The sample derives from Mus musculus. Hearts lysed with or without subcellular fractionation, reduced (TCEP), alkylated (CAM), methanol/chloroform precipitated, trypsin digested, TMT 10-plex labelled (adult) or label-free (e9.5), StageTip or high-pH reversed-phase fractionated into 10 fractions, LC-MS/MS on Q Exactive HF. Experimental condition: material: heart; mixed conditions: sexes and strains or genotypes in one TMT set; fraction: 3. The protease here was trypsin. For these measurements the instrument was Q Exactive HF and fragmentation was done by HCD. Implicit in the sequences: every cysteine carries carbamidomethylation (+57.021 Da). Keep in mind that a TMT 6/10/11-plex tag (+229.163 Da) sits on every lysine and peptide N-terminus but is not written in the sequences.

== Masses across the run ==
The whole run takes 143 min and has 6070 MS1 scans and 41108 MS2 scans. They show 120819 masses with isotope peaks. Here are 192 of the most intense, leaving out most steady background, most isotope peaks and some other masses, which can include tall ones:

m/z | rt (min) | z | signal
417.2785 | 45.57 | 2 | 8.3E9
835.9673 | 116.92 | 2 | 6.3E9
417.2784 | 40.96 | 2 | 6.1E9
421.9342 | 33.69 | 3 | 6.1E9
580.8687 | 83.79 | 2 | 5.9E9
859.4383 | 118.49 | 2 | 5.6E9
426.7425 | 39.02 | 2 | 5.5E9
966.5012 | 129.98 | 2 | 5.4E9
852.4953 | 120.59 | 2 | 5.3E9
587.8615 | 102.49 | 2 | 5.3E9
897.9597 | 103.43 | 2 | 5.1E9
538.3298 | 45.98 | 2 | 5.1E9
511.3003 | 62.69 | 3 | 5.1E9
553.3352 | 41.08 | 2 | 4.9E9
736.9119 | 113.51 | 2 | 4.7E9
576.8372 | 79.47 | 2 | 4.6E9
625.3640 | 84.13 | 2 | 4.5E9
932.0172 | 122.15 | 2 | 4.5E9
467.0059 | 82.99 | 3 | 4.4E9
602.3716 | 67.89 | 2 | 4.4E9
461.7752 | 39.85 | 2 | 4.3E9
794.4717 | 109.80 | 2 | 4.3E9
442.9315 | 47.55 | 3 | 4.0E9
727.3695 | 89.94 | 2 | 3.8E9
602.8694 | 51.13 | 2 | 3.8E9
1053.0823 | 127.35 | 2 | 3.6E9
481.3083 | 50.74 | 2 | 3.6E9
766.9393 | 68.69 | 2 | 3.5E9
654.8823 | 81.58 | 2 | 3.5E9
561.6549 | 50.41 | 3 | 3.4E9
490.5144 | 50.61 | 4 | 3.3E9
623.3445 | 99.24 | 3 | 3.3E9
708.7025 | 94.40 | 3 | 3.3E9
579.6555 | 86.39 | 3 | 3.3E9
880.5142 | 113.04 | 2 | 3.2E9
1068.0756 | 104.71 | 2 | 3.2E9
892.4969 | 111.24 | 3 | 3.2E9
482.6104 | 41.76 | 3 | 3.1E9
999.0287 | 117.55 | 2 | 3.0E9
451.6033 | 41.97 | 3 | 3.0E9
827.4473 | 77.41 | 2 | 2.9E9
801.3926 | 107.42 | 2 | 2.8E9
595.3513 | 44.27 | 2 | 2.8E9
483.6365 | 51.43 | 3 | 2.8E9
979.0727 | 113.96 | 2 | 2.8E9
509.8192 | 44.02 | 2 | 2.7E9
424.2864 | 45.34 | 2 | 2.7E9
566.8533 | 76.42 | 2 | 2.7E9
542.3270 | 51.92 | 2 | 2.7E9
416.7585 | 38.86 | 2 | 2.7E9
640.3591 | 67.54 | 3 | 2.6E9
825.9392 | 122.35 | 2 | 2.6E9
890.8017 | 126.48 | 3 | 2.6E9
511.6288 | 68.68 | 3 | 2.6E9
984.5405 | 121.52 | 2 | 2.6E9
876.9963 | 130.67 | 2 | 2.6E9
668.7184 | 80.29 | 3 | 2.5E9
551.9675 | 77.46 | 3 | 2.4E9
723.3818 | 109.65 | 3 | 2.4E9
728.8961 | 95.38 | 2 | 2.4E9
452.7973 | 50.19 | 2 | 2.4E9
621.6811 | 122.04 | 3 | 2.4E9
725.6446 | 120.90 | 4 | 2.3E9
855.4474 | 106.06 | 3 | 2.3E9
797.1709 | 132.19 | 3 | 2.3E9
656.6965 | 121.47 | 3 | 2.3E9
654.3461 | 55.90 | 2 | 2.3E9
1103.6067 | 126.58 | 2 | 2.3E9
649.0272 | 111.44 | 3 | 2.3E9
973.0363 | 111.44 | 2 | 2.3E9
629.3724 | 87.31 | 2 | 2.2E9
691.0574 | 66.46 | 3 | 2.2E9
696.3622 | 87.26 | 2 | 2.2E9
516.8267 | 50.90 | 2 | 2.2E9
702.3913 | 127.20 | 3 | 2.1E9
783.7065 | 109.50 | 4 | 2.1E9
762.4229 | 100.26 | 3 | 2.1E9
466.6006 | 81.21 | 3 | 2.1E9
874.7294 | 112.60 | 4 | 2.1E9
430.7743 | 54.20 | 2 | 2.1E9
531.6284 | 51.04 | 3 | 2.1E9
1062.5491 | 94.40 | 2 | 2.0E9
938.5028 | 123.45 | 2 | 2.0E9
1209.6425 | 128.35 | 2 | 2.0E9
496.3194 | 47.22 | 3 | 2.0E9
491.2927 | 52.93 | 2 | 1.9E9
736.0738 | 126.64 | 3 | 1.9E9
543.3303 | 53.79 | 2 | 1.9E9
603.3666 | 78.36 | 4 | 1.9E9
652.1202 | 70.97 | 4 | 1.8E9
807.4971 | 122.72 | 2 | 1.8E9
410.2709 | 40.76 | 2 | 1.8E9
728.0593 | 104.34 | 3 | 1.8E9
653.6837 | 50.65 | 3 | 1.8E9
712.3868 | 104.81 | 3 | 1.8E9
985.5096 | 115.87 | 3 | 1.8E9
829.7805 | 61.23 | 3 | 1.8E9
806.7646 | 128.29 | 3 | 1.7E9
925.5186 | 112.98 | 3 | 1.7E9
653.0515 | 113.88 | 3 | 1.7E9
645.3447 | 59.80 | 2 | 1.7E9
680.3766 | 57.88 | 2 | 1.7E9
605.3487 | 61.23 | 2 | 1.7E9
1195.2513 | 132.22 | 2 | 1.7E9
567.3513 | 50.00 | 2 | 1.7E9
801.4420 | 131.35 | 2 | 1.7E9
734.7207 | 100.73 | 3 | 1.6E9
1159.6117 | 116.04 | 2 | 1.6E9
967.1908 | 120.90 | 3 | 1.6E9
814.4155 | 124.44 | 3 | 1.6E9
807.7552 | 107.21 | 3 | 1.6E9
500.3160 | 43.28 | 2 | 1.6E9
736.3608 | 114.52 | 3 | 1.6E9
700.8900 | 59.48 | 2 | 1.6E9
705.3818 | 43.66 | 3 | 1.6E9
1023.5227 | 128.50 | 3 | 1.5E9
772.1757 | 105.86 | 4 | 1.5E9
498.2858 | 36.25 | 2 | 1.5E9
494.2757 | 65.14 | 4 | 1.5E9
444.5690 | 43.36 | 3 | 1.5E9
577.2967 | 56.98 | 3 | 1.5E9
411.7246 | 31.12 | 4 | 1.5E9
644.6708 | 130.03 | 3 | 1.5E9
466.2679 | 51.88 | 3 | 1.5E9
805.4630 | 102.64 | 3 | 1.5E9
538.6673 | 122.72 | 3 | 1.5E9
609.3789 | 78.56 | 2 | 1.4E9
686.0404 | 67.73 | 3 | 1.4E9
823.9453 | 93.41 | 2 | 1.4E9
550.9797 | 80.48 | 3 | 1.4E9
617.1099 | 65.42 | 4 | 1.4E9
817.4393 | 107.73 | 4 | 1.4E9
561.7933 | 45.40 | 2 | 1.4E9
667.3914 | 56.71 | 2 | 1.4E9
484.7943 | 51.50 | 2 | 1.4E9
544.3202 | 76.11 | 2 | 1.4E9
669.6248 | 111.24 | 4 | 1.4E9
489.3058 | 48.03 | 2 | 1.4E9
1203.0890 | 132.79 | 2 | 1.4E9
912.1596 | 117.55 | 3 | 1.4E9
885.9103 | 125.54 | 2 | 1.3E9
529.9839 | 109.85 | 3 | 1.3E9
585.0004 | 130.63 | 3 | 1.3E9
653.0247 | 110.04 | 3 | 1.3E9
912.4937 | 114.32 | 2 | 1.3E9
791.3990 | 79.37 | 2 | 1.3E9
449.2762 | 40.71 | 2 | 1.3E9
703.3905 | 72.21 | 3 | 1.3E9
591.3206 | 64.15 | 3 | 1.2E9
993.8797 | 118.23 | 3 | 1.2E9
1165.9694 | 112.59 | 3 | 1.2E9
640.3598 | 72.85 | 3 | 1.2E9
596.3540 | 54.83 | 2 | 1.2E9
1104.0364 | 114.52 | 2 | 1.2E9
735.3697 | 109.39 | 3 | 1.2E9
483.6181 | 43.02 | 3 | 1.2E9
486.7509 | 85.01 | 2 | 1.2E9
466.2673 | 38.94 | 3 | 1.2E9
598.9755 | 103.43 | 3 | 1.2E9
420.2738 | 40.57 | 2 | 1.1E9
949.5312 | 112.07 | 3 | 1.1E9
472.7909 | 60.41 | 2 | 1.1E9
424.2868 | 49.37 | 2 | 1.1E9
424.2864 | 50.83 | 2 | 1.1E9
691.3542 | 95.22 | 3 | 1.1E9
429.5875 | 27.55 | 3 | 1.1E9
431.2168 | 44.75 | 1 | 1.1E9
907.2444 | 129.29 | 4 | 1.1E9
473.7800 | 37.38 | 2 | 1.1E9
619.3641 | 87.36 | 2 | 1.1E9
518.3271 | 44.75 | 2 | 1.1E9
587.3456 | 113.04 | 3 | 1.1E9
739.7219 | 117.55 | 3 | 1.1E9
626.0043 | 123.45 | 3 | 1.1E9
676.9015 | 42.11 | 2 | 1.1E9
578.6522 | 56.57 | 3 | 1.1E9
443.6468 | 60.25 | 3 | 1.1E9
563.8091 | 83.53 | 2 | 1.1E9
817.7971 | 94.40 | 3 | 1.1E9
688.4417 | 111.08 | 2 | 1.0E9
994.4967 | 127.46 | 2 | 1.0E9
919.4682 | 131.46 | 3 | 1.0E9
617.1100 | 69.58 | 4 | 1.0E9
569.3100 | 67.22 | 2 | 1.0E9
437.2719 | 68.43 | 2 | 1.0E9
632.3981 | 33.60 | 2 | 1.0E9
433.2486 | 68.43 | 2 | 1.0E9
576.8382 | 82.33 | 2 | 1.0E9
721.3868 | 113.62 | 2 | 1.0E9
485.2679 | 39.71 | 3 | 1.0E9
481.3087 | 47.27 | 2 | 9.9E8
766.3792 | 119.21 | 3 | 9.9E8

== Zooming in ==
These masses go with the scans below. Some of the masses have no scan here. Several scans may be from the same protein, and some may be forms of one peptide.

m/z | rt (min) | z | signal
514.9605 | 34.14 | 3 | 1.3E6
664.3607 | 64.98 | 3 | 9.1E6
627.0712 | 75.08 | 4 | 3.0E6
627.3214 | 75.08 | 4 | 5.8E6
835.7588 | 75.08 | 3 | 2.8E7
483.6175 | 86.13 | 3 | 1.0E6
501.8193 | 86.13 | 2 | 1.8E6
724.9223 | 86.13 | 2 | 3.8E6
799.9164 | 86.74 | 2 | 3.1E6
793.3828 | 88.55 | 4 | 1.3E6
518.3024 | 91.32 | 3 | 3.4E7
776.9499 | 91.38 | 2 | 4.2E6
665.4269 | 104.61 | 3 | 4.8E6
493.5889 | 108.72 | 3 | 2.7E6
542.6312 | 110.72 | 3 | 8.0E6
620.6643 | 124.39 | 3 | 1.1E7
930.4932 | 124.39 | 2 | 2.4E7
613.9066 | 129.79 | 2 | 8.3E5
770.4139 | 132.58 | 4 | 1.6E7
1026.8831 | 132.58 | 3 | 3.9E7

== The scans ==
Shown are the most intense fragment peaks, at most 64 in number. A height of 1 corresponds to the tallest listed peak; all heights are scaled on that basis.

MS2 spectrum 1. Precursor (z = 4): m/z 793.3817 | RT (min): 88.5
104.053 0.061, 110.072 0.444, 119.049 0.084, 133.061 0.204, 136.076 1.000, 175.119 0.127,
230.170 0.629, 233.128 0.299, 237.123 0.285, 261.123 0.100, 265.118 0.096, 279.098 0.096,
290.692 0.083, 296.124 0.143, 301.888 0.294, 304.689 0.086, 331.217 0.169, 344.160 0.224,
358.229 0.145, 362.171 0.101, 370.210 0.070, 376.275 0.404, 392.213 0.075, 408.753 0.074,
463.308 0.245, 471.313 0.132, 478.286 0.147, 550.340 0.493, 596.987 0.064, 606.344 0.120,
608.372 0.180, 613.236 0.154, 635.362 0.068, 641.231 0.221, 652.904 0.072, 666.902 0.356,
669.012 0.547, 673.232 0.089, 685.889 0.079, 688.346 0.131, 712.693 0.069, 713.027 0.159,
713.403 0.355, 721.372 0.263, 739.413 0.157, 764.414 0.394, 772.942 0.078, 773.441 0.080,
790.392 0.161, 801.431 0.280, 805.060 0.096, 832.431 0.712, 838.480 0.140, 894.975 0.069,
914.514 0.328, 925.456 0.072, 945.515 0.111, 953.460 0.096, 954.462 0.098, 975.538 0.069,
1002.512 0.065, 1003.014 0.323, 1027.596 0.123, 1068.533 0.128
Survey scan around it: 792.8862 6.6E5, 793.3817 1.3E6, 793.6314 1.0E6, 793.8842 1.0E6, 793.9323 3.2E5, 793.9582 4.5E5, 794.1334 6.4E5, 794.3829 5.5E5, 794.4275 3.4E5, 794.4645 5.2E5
Ions assigned:
imm M 104.05
imm H 110.07
y1 133.06
imm Y 136.08
intact tag 230.17
PY-CO internal 233.13
YT-CO internal 237.12
PY internal 261.12
YT internal 265.12
y2-NH3 279.10
y2 296.12
b3^2+ 304.69
TPY-H2O internal 344.16
b1 358.23
TPY internal 362.17
b4^2+ 370.21
b2 471.31
b11^3+ 596.99
b3 608.37
b7^2+ 666.90
b13^3+ 669.01
PDEDTD internal 673.23
b14^3+ 712.69
b14^3+ isotope 713.03
b4 739.41
b9^2+ 772.94
b9^2+ isotope 773.44
b16^3+ 805.06
b5 838.48
b11^2+ 894.98
b19^3+ 925.46
b6 975.54
b13^2+ 1003.01
b14^2+ 1068.53
Sequence: QIHMVHKPDEDTDMYNTPYTYN (confidence 99%)

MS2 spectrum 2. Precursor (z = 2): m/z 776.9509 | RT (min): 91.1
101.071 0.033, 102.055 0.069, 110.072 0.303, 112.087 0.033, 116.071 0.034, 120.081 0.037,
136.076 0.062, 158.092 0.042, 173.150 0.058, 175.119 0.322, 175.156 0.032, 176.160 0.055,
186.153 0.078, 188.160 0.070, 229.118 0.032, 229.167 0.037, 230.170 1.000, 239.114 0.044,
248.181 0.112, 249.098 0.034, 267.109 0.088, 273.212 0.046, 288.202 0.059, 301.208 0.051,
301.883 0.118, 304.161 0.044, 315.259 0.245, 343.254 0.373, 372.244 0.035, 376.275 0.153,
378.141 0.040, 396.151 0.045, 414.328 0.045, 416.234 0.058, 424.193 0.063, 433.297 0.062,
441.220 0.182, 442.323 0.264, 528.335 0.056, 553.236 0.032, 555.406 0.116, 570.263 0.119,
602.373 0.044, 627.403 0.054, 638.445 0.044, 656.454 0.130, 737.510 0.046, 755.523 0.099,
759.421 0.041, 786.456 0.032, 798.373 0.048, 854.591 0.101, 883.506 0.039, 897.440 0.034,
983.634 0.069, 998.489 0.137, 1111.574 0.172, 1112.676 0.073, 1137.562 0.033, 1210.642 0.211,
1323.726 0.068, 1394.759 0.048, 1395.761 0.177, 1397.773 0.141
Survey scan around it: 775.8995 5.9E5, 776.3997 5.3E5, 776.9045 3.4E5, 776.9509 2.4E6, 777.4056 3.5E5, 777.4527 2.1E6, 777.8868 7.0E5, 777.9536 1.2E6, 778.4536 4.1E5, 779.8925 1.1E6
Ions assigned:
imm E 102.06
imm H 110.07
imm R-NH3 112.09
y1-NH3 158.09
y1 175.12
VE internal 229.12
intact tag 230.17
EH-CO internal 239.11
EH-H2O internal 249.10
EH internal 267.11
y2 304.16
a1 315.26
b1 343.25
EEH-H2O internal 378.14
EEH internal 396.15
a2 414.33
y3-NH3 424.19
y3 441.22
b2 442.32
y4-NH3 553.24
b3 555.41
y4 570.26
b4-H2O 638.45
b4 656.45
b5-H2O 737.51
b5 755.52
y6 798.37
b6 854.59
y7 897.44
b7 983.63
y8 998.49
y9 1111.57
b8 1112.68
y10 1210.64
Sequence: IVITVVEEHER (confidence 99%)

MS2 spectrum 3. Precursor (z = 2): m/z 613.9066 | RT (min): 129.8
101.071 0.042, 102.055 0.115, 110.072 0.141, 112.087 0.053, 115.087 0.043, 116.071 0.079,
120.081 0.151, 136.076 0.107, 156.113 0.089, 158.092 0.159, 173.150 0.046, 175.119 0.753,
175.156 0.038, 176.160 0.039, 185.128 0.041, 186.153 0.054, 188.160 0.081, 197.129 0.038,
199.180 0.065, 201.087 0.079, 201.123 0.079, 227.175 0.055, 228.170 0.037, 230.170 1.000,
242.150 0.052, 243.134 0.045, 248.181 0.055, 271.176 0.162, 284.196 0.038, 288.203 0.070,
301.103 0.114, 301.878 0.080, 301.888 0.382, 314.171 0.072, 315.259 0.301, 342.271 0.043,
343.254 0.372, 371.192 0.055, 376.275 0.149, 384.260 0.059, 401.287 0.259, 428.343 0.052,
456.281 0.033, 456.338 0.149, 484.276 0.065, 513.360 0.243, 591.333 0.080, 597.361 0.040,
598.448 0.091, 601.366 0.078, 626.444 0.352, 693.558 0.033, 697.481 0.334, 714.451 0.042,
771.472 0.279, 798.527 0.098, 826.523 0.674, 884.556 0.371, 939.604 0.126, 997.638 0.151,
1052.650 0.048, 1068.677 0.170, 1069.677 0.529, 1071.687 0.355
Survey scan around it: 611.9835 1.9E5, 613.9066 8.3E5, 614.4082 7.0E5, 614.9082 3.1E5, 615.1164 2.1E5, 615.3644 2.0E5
Ions assigned:
imm E 102.06
imm R-NH3 112.09
y1-NH3 158.09
y1 175.12
LA internal 185.13
LL-CO internal 199.18
AE internal 201.09
LL internal 227.18
intact tag 230.17
GLA internal 242.15
EL internal 243.13
y2-NH3 271.18
LGL internal 284.20
y2 288.20
LAE internal 314.17
a1 315.26
b1 343.25
GLAE internal 371.19
y3-NH3 384.26
y3 401.29
a2 428.34
b2 456.34
b3 513.36
a4 598.45
y5 601.37
b4 626.44
b5 697.48
y6 714.45
y7 771.47
a6 798.53
b6 826.52
y8 884.56
b7 939.60
Sequence: LLGLAELLR (confidence 99%)

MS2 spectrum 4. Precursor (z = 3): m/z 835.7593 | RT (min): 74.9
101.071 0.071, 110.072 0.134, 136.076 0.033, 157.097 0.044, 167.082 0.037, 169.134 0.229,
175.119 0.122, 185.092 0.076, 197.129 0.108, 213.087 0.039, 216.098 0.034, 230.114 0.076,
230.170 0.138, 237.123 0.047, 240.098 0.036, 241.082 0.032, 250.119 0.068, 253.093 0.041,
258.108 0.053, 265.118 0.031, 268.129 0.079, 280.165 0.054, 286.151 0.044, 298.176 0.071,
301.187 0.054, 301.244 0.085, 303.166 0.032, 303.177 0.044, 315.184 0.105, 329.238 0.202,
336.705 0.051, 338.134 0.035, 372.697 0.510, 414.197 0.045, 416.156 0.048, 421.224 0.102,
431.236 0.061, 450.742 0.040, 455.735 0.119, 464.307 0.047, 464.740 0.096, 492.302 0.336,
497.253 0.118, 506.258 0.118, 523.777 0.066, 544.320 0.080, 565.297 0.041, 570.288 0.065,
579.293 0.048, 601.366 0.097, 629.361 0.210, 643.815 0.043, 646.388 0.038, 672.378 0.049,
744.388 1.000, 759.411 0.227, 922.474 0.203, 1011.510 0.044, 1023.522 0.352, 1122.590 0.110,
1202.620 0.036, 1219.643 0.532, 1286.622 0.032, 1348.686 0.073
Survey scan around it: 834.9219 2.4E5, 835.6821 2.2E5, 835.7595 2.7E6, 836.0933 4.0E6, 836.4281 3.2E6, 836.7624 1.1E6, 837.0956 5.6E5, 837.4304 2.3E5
Ions assigned:
imm Q 101.07
imm H 110.07
imm Y 136.08
PS-CO internal 157.10
PS-H2O internal 167.08
PV-CO internal 169.13
y1 175.12
PS internal 185.09
PV internal 197.13
DP internal 213.09
SQ internal 216.10
TQ internal 230.11
intact tag 230.17
TY-CO internal 237.12
QE-H2O internal 240.10
HD internal 253.09
QE internal 258.11
TY internal 265.12
PVT-H2O internal 280.17
y2-NH3 286.15
PVT internal 298.18
a1 301.24
y2 303.18
b3^2+ 315.18
b1 329.24
b4^2+ 372.70
PSTQ internal 414.20
YHD internal 416.16
b5^2+ 421.22
y3 431.24
b6-H2O^2+ 455.74
a2 464.31
b6^2+ 464.74
b2 492.30
b7-H2O^2+ 506.26
y4 544.32
b8-H2O^2+ 570.29
b8^2+ 579.29
a3 601.37
b3 629.36
b9^2+ 643.82
y5 672.38
b4 744.39
y6 759.41
y7 922.47
b7-H2O 1011.51
y8 1023.52
y9 1122.59
y10-NH3 1202.62
y10 1219.64
b9 1286.62
y11 1348.69
Sequence: VYHDPSTQEPVTYSQLQQR (confidence 99%)

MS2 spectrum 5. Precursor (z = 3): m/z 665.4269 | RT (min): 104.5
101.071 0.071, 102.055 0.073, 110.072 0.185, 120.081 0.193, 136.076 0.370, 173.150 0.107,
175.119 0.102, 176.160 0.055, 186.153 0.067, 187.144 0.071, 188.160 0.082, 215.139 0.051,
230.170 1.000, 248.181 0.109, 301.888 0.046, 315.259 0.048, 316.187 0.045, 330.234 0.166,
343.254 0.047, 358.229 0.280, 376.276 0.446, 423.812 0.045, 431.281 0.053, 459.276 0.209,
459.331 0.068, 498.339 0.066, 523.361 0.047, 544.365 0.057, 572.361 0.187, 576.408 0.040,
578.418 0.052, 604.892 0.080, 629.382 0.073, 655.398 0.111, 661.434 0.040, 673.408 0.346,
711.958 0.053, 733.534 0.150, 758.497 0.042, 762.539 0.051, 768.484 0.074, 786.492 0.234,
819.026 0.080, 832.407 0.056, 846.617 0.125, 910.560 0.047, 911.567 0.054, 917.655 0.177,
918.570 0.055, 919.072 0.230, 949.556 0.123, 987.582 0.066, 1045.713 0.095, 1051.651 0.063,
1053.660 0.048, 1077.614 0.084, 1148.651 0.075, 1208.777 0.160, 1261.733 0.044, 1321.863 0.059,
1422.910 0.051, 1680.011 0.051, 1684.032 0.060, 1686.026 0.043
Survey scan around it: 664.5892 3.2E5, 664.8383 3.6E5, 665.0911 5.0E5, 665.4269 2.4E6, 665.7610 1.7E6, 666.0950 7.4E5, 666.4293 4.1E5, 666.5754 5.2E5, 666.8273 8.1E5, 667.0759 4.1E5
Ions assigned:
imm Q 101.07
imm Y 136.08
TL-CO internal 187.14
TL internal 215.14
intact tag 230.17
TLT internal 316.19
a1 330.23
b1 358.23
y1 376.28
y3^2+ 423.81
a2 431.28
b2 459.28
y4^2+ 459.33
y5^2+ 523.36
a3 544.37
b3 572.36
y6^2+ 604.89
b4-H2O 655.40
y7^2+ 661.43
b4 673.41
y8^2+ 711.96
y2 733.53
a5 758.50
b5-H2O 768.48
b5 786.49
y10^2+ 819.03
y3 846.62
y4 917.66
b6 949.56
y5 1045.71
b7 1077.61
b8 1148.65
y6 1208.78
b9 1261.73
y7 1321.86
y8 1422.91
Sequence: QTLTIYQALKK (confidence 99%)

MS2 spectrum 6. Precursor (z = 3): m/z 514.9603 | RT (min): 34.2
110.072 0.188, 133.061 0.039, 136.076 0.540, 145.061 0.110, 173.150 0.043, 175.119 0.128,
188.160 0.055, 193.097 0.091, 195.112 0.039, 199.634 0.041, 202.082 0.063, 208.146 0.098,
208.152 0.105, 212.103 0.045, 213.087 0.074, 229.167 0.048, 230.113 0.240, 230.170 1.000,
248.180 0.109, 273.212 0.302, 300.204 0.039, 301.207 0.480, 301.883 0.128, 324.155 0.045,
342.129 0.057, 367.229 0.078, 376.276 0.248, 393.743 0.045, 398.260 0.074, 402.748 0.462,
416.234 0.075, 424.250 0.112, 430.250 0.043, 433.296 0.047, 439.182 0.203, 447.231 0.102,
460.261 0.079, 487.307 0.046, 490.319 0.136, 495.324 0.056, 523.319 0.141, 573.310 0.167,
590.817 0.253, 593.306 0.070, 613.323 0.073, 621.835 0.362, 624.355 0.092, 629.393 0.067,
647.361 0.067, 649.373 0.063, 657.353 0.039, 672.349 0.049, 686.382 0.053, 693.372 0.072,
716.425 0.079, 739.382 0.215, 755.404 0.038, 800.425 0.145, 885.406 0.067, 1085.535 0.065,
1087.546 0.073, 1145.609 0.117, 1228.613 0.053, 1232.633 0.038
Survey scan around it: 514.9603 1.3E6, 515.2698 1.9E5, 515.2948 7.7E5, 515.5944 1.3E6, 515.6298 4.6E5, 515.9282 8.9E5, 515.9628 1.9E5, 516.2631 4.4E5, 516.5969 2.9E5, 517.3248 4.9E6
Ions assigned:
intact tag 230.17
a1 273.21
b1 301.21
PPE internal 324.16
PED internal 342.13
y4^2+ 367.23
y1 376.28
y5-H2O^2+ 393.74
b2 398.26
y5^2+ 402.75
PPED internal 439.18
y6^2+ 460.26
y8^2+ 573.31
y9-NH3^2+ 613.32
y9^2+ 621.84
b4 624.36
y3-NH3 629.39
y4-NH3 716.43
b5 739.38
y8 1145.61
Sequence: APPEDASNRK (confidence 98%)

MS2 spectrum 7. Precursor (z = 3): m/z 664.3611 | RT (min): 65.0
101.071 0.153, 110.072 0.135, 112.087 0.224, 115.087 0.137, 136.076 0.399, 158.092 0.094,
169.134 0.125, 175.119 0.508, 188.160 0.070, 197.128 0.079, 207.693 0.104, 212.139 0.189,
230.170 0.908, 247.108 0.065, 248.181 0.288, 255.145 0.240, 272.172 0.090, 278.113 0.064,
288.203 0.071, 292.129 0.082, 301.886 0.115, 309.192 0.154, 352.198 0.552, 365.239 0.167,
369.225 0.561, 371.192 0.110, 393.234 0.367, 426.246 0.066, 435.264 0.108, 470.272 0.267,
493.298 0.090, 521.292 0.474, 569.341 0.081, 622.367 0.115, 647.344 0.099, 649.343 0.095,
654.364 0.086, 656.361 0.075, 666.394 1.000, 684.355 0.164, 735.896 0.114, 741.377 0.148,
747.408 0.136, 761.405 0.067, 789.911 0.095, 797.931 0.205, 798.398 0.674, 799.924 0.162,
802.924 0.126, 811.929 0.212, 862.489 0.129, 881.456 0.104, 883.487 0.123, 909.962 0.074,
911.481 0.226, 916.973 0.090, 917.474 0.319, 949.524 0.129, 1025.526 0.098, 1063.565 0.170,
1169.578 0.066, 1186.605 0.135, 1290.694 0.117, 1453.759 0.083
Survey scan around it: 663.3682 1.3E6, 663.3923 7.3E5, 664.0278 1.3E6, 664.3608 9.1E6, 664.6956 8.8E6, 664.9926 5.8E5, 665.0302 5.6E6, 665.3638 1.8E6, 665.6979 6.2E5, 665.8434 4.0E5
Ions assigned:
imm Q 101.07
imm R-NH3 112.09
imm Y 136.08
y1-NH3 158.09
PV-CO internal 169.13
y1 175.12
PV internal 197.13
intact tag 230.17
y2-NH3 255.15
y2 272.17
YGG internal 278.11
QY internal 292.13
y3-NH3 352.20
a1 365.24
y3 369.23
b1 393.23
y4 470.27
a2 493.30
b2 521.29
y5 569.34
y13^2+ 654.36
a3 656.36
y6 666.39
b3 684.36
y14^2+ 735.90
b4 741.38
b12^2+ 761.41
b5 798.40
y15^2+ 799.92
b13-H2O^2+ 802.92
b13^2+ 811.93
y8-NH3 862.49
a6 883.49
b6 911.48
y9-NH3 949.52
b7 1025.53
y10-NH3 1063.57
b9 1169.58
y13-NH3 1290.69
y14-NH3 1453.76
Sequence: YQYGGLNSGRPVTPPR (confidence 99%)

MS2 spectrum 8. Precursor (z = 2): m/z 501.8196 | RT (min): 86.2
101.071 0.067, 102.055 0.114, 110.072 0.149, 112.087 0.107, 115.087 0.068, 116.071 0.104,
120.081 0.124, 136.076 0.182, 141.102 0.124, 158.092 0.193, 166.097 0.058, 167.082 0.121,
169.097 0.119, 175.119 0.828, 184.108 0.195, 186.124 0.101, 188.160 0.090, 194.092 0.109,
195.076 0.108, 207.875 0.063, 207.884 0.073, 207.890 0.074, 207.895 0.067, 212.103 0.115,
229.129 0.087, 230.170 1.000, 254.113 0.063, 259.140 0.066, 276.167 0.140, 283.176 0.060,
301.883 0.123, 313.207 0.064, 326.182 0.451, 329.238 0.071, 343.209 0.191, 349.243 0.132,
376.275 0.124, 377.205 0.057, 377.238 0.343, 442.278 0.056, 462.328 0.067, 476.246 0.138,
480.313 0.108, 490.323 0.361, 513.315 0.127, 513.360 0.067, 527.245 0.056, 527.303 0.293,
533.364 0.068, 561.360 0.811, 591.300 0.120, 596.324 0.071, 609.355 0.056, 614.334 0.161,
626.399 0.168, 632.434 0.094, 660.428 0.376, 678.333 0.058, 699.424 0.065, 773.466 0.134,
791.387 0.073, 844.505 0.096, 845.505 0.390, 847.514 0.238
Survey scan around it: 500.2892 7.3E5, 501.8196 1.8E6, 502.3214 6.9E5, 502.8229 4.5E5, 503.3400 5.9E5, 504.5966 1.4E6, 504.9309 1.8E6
Ions assigned:
imm R-NH3 112.09
imm F 120.08
PA-CO internal 141.10
y1-NH3 158.09
PA internal 169.10
y1 175.12
y2-NH3 229.13
intact tag 230.17
y3-NH3 326.18
y3 343.21
a1 349.24
b1 377.24
y4 442.28
a2 462.33
b2 490.32
y5 513.32
a3 533.36
b3 561.36
y6 626.40
a4 632.43
b4 660.43
Sequence: FIAVPAR (confidence 65%)

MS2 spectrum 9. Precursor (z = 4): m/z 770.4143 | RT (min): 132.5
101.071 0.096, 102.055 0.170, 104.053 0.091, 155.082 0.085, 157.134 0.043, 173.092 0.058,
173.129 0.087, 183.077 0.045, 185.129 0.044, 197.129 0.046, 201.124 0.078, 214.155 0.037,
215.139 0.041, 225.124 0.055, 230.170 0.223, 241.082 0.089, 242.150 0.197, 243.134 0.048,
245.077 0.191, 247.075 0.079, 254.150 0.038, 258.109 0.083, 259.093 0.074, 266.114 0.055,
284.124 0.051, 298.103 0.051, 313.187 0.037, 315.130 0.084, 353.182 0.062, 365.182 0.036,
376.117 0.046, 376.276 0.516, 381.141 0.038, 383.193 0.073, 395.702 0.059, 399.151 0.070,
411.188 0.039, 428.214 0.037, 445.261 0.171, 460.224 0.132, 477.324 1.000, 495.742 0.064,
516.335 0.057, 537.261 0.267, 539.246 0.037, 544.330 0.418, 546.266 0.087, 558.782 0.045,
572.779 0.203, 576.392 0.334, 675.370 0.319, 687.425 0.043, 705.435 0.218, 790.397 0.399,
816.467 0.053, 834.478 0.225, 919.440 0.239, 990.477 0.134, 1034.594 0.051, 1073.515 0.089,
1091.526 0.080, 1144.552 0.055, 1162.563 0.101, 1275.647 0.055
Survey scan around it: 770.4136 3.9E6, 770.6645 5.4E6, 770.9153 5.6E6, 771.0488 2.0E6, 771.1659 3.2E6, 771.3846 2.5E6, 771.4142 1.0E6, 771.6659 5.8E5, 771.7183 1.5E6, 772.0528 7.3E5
Ions assigned:
imm Q 101.07
imm E 102.06
imm M 104.05
AT-H2O internal 155.08
AL-CO internal 157.13
AT internal 173.09
SI-CO internal 173.13
AL internal 185.13
LT-H2O internal 197.13
SI internal 201.12
LQ-CO internal 214.16
LT internal 215.14
IE-H2O internal 225.12
intact tag 230.17
EE-H2O internal 241.08
LQ internal 242.15
IE internal 243.13
DE internal 245.08
MD internal 247.08
QE internal 258.11
EE internal 259.09
ALQ internal 313.19
QEG internal 315.13
MDE internal 376.12
y1 376.28
LQEG internal 428.21
b2 445.26
y2 477.32
a3 516.34
b3 544.33
y3 576.39
b4 675.37
y4-H2O 687.43
y4 705.44
b5 790.40
y5-H2O 816.47
y5 834.48
b6 919.44
b7 990.48
y7 1034.59
b8-H2O 1073.52
b8 1091.53
b9-H2O 1144.55
b9 1162.56
b10 1275.65
Sequence: SQVMDEATALQLQEGLTSIEEVTK (confidence 99%)

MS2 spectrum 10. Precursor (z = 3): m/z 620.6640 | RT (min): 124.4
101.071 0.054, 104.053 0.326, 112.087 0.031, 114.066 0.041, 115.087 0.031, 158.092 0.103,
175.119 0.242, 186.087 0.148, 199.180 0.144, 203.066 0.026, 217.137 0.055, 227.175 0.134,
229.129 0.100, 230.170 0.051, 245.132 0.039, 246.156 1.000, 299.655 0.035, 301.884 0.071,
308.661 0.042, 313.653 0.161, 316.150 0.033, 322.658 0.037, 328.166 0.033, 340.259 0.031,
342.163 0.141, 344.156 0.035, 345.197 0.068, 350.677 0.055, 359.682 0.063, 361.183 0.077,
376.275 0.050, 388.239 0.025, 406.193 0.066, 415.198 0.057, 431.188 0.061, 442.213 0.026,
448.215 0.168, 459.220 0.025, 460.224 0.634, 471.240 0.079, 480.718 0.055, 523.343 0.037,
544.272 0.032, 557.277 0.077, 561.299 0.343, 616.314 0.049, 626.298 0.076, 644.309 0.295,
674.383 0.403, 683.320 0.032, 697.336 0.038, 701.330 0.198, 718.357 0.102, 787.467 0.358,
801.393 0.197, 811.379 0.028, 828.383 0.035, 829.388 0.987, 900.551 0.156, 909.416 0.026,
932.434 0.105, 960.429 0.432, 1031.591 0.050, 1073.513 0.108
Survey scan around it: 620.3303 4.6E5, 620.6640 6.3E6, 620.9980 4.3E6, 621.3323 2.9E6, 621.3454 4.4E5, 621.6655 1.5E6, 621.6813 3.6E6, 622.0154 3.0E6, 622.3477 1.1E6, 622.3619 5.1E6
Ions assigned:
imm Q 101.07
imm M 104.05
imm R-NH3 112.09
y1-NH3 158.09
y1 175.12
GQ internal 186.09
LL-CO internal 199.18
SD internal 203.07
ML-CO internal 217.14
LL internal 227.18
y2-NH3 229.13
intact tag 230.17
ML internal 245.13
y2 246.16
LSD internal 316.15
LLL internal 340.26
y3-NH3 344.16
b1 345.20
y3 361.18
y4-NH3 431.19
b2-H2O 442.21
y4 448.22
b2 460.22
y5-NH3 544.27
b3 557.28
y5 561.30
a4 616.31
b4-H2O 626.30
b4 644.31
y6 674.38
b5-H2O 683.32
b5 701.33
y7 787.47
a6 801.39
b6-H2O 811.38
b6 829.39
y8 900.55
a7 932.43
b7 960.43
y9 1031.59
b8 1073.51
Sequence: DDPSGQMLLLLSDAR (confidence 99%)

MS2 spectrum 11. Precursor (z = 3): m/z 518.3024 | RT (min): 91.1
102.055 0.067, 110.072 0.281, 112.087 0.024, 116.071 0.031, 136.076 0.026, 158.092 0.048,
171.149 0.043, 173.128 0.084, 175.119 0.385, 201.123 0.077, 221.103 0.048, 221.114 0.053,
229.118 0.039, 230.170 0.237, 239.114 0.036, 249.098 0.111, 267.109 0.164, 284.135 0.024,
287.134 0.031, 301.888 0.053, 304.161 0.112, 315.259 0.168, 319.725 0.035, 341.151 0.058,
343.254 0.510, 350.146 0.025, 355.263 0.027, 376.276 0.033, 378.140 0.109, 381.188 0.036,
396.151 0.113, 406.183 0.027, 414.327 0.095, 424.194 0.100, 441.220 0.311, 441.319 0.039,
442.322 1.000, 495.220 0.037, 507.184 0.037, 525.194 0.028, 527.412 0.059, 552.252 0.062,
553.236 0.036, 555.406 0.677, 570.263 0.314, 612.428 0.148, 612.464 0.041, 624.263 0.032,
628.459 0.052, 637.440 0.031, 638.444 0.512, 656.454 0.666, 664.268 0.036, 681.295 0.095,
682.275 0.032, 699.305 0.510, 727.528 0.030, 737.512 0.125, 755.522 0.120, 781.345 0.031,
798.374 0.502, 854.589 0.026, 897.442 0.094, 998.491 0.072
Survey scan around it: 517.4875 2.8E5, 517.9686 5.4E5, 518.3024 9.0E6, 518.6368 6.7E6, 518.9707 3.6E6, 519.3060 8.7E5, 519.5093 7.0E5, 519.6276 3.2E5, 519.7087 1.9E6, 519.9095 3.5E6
The same neutral mass as scan 2, at another charge and at about the same time. Shared peaks include scan 2's b6, y1, y2, y3, y4, y6, y7 and y8.
Ions assigned:
imm E 102.06
imm H 110.07
imm R-NH3 112.09
y1-NH3 158.09
TV-CO internal 173.13
y1 175.12
TV internal 201.12
y3^2+ 221.11
VE internal 229.12
intact tag 230.17
EH-CO internal 239.11
EH-H2O internal 249.10
EH internal 267.11
y2-NH3 287.13
y2 304.16
a1 315.26
y5-H2O^2+ 341.15
b1 343.25
EEH-H2O internal 378.14
EEH internal 396.15
a2 414.33
y3-NH3 424.19
y3 441.22
b2 442.32
VEEH internal 495.22
EEHE internal 525.19
a3 527.41
y4-H2O 552.25
y4-NH3 553.24
b3 555.41
y4 570.26
a4 628.46
b4-H2O 638.44
b4 656.45
y5-H2O 681.30
y5-NH3 682.28
y5 699.31
a5 727.53
b5-H2O 737.51
b5 755.52
y6-NH3 781.35
y6 798.37
b6 854.59
y7 897.44
y8 998.49
Sequence: IVITVVEEHER (confidence 99%)

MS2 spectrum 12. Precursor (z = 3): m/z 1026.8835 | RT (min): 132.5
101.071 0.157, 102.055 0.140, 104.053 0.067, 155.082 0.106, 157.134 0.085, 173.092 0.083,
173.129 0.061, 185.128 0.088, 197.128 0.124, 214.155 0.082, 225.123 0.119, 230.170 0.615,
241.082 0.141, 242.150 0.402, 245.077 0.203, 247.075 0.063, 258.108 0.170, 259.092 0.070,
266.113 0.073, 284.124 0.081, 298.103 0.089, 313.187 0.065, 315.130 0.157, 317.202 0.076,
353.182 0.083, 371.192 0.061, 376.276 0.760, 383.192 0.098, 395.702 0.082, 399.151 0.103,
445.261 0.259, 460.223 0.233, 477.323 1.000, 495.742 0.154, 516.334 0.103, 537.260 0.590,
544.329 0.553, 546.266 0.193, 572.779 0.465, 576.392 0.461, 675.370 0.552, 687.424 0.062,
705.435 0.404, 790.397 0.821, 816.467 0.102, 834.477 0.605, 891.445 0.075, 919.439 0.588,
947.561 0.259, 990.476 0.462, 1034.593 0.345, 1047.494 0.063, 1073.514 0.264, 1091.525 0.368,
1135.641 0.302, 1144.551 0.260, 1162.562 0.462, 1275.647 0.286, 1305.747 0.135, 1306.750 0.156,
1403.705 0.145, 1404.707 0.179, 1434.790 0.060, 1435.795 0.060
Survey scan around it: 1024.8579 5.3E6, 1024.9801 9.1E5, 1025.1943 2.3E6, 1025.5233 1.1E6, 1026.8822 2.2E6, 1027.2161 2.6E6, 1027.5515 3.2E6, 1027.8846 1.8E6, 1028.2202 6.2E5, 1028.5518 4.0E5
Same neutral mass as scan 9, at another charge and at about the same time. The peaks in common include scan 9's b9, b10, y1, y2, y3, y4, y5 and y7.
Ions assigned:
imm Q 101.07
imm E 102.06
imm M 104.05
AT-H2O internal 155.08
AL-CO internal 157.13
AT internal 173.09
AL internal 185.13
LQ-CO internal 214.16
intact tag 230.17
EE-H2O internal 241.08
LQ internal 242.15
DE internal 245.08
MD internal 247.08
QE internal 258.11
EE internal 259.09
ALQ internal 313.19
QEG internal 315.13
b1 317.20
LQE-H2O internal 353.18
LQE internal 371.19
y1 376.28
b2 445.26
y2 477.32
a3 516.33
b3 544.33
y3 576.39
b4 675.37
y4-H2O 687.42
y4 705.44
b5 790.40
y5-H2O 816.47
y5 834.48
a6 891.45
b6 919.44
y6 947.56
b7 990.48
y7 1034.59
b8-H2O 1073.51
b8 1091.53
y8 1135.64
b9-H2O 1144.55
b9 1162.56
b10 1275.65
y10 1305.75
y10 isotope 1306.75
b11 1403.71
b11 isotope 1404.71
y11 1434.79
y11 isotope 1435.80
Sequence: SQVMDEATALQLQEGLTSIEEVTK (confidence 99%)

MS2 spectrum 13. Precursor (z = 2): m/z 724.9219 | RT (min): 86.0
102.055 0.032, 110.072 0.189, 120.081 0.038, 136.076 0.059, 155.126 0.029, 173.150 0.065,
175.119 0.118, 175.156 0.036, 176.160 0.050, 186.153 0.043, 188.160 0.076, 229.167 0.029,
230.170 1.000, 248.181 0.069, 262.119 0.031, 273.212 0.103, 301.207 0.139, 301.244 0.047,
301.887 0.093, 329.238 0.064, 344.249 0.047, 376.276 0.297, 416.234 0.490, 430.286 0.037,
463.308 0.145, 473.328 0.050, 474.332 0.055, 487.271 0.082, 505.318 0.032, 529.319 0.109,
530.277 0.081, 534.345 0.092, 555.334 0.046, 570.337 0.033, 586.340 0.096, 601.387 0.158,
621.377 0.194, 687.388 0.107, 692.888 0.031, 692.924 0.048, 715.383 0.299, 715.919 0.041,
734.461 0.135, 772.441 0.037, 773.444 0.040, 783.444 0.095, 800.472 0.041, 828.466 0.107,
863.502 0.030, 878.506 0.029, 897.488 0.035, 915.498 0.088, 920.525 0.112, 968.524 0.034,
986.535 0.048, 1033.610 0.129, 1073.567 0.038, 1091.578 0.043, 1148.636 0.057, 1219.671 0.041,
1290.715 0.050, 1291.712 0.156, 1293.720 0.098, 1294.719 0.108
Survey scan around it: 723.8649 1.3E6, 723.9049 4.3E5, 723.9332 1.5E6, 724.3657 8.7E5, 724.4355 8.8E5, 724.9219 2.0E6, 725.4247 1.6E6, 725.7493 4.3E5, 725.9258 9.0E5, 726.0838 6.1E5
Ions assigned:
imm E 102.06
intact tag 230.17
a1 273.21
b1 301.21
y1 376.28
b2 416.23
y2 463.31
b3 529.32
y3 534.35
b4 586.34
y4 621.38
a5 687.39
b5 715.38
p-H2O^2+ 715.92
y5 734.46
a6 800.47
b6 828.47
y6 863.50
b7-H2O 897.49
b7 915.50
y7 920.53
b8-H2O 968.52
b8 986.54
y8 1033.61
b9 1073.57
y9 1148.64
Sequence: ADLGEISASK (confidence 99%)

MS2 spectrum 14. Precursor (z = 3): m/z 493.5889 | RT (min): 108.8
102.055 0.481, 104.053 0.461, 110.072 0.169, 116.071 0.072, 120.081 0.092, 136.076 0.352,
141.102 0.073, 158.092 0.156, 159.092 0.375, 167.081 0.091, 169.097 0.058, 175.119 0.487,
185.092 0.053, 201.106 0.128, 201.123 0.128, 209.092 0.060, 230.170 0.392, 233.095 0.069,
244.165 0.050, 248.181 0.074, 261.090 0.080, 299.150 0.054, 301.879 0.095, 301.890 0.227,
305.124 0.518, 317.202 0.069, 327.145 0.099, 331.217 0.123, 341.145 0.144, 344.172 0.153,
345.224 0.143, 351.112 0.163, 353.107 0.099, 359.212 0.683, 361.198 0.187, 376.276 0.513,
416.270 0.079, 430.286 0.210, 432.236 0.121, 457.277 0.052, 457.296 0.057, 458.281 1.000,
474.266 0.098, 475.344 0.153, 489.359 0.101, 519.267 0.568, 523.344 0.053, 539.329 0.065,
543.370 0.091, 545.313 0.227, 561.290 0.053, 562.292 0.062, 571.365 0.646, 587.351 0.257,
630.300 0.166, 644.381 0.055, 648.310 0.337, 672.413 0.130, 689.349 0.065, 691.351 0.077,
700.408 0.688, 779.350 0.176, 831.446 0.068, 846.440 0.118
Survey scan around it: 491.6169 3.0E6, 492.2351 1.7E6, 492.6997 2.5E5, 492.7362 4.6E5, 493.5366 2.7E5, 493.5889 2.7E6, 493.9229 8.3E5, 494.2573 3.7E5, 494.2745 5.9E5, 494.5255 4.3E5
Ions assigned:
imm E 102.06
imm M 104.05
y1-NH3 158.09
imm W 159.09
y1 175.12
intact tag 230.17
EM-CO internal 233.10
EM internal 261.09
a1 331.22
y2-NH3 344.17
b1 359.21
y2 361.20
a2 430.29
y3 432.24
b2 458.28
y4 519.27
a3 543.37
b3 571.37
y5-H2O 630.30
y5 648.31
a4 672.41
b4 700.41
y6 779.35
b5 831.45
Sequence: EVLEMESAWR (confidence 99%)

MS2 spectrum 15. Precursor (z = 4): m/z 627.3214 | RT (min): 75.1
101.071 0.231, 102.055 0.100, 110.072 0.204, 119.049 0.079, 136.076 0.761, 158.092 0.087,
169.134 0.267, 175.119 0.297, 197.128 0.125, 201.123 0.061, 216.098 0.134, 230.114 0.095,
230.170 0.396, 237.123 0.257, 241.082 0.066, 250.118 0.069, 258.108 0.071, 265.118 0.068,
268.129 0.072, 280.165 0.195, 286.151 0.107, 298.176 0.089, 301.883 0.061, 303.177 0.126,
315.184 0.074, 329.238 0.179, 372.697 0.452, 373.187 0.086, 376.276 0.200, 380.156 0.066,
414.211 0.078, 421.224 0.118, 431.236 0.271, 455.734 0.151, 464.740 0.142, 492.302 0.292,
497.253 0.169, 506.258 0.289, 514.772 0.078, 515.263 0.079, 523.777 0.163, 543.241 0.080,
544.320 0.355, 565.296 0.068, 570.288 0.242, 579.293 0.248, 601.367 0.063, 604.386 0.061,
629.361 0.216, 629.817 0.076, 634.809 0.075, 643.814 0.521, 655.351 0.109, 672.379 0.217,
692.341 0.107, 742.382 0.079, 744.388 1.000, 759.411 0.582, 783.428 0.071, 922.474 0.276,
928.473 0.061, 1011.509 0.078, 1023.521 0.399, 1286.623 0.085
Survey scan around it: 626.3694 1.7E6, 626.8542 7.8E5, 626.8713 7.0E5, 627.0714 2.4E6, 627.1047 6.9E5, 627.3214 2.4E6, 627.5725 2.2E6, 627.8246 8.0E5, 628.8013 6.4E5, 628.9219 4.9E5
Ions assigned:
imm Q 101.07
imm E 102.06
imm H 110.07
imm Y 136.08
y1-NH3 158.09
PV-CO internal 169.13
y1 175.12
PV internal 197.13
VT internal 201.12
SQ internal 216.10
TQ internal 230.11
intact tag 230.17
TY-CO internal 237.12
QE internal 258.11
TY internal 265.12
PVT-H2O internal 280.17
y2-NH3 286.15
PVT internal 298.18
y2 303.18
b3^2+ 315.18
b1 329.24
b4^2+ 372.70
y3-NH3 414.21
b5^2+ 421.22
y3 431.24
b6-H2O^2+ 455.73
b6^2+ 464.74
b2 492.30
b7-H2O^2+ 506.26
b7^2+ 515.26
PSTQE internal 543.24
y4 544.32
b8-H2O^2+ 570.29
b8^2+ 579.29
a3 601.37
b3 629.36
b9-H2O^2+ 634.81
b9^2+ 643.81
y5-NH3 655.35
y5 672.38
b10^2+ 692.34
y6-NH3 742.38
b4 744.39
y6 759.41
y7 922.47
b6 928.47
b7-H2O 1011.51
y8 1023.52
b9 1286.62
Sequence: VYHDPSTQEPVTYSQLQQR via the M+1 peak (confidence 99%)

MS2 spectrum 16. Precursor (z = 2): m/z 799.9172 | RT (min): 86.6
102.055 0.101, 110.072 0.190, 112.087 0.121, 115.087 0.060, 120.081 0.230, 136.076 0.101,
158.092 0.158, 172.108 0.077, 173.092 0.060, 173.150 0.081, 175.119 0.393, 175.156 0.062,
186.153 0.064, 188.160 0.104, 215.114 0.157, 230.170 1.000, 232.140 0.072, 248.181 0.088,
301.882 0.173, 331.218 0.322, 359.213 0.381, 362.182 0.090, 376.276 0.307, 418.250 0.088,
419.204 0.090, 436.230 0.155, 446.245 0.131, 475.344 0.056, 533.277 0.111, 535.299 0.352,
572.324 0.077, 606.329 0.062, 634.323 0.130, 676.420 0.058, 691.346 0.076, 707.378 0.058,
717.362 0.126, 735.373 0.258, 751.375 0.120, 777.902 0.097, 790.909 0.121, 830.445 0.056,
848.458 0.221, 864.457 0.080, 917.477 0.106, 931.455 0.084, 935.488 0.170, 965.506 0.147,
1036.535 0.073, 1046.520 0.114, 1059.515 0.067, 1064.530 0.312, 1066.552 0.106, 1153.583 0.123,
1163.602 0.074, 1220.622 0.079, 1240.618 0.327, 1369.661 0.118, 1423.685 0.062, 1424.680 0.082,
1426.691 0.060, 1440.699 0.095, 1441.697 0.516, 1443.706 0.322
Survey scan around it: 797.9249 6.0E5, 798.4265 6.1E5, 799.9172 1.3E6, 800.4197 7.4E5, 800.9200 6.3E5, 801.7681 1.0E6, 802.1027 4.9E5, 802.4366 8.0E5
Ions assigned:
imm E 102.06
imm R-NH3 112.09
imm F 120.08
y1-NH3 158.09
y1 175.12
y2-NH3 215.11
intact tag 230.17
y2 232.14
a1 331.22
b1 359.21
y3-NH3 362.18
a2 418.25
y4-NH3 419.20
y4 436.23
b2 446.25
b3 533.28
y5 535.30
a4 606.33
b4 634.32
a5 707.38
b5-H2O 717.36
b5 735.37
y7 751.38
p-H2O^2+ 790.91
b6-H2O 830.45
b6 848.46
y8 864.46
b7-H2O 917.48
b7 935.49
y9 965.51
a8 1036.54
b8-H2O 1046.52
b8 1064.53
y10 1066.55
y11 1153.58
b9 1163.60
b10 1220.62
y12 1240.62
Sequence: ESSTTLSEVGFGR (confidence 99%)

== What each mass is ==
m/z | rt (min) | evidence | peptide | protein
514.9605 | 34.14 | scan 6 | APPEDASNRK | Uncharacterized protein C4orf54 homolog (E0CYV9)
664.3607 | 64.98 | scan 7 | YQYGGLNSGRPVTPPR | Ppp1cb
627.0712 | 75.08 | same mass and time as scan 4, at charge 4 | VYHDPSTQEPVTYSQLQQR | Plec
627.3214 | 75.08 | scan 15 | VYHDPSTQEPVTYSQLQQR via the M+1 peak | Plec
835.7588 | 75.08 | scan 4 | VYHDPSTQEPVTYSQLQQR | Plec
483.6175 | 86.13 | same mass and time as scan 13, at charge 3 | ADLGEISASK | Uncharacterized protein C4orf54 homolog (E0CYV9)
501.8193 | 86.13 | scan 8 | FIAVPAR (uncertain) | Uncharacterized protein C4orf54 homolog (E0CYV9), if the peptide is right
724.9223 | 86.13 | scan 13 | ADLGEISASK | Uncharacterized protein C4orf54 homolog (E0CYV9)
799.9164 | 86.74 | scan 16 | ESSTTLSEVGFGR | Uncharacterized protein C4orf54 homolog (E0CYV9)
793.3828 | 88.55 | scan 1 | QIHMVHKPDEDTDMYNTPYTYN | Sorbs2 (or a close relative)
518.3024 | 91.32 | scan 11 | IVITVVEEHER | Plec
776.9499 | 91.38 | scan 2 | IVITVVEEHER | Plec
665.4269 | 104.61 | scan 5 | QTLTIYQALKK | Plec
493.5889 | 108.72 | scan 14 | EVLEMESAWR | Plec
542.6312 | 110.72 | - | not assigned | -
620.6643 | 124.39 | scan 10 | DDPSGQMLLLLSDAR | Plec
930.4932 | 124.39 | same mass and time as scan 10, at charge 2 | DDPSGQMLLLLSDAR | Plec
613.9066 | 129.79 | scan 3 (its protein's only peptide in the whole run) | LLGLAELLR | Nbas (rests on one peptide)
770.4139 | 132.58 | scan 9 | SQVMDEATALQLQEGLTSIEEVTK | Plec
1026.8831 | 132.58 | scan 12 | SQVMDEATALQLQEGLTSIEEVTK | Plec

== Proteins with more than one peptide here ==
- Scans 2, 4, 5, 9, 10, 11, 12, 14 and 15: 6 peptides of Plectin (Plec, Q9QXS1). These scans cover residues 3102-3112, 3324-3342, 3819-3828, 3846-3856, 4011-4025 and 4044-4067 of its 4691 residues.
- Scans 6, 13 and 16: 3 peptides of Uncharacterized protein C4orf54 homolog (E0CYV9). These scans cover residues 636-648, 963-972 and 1439-1448 of its 1786 residues. Scan 8 may belong here too.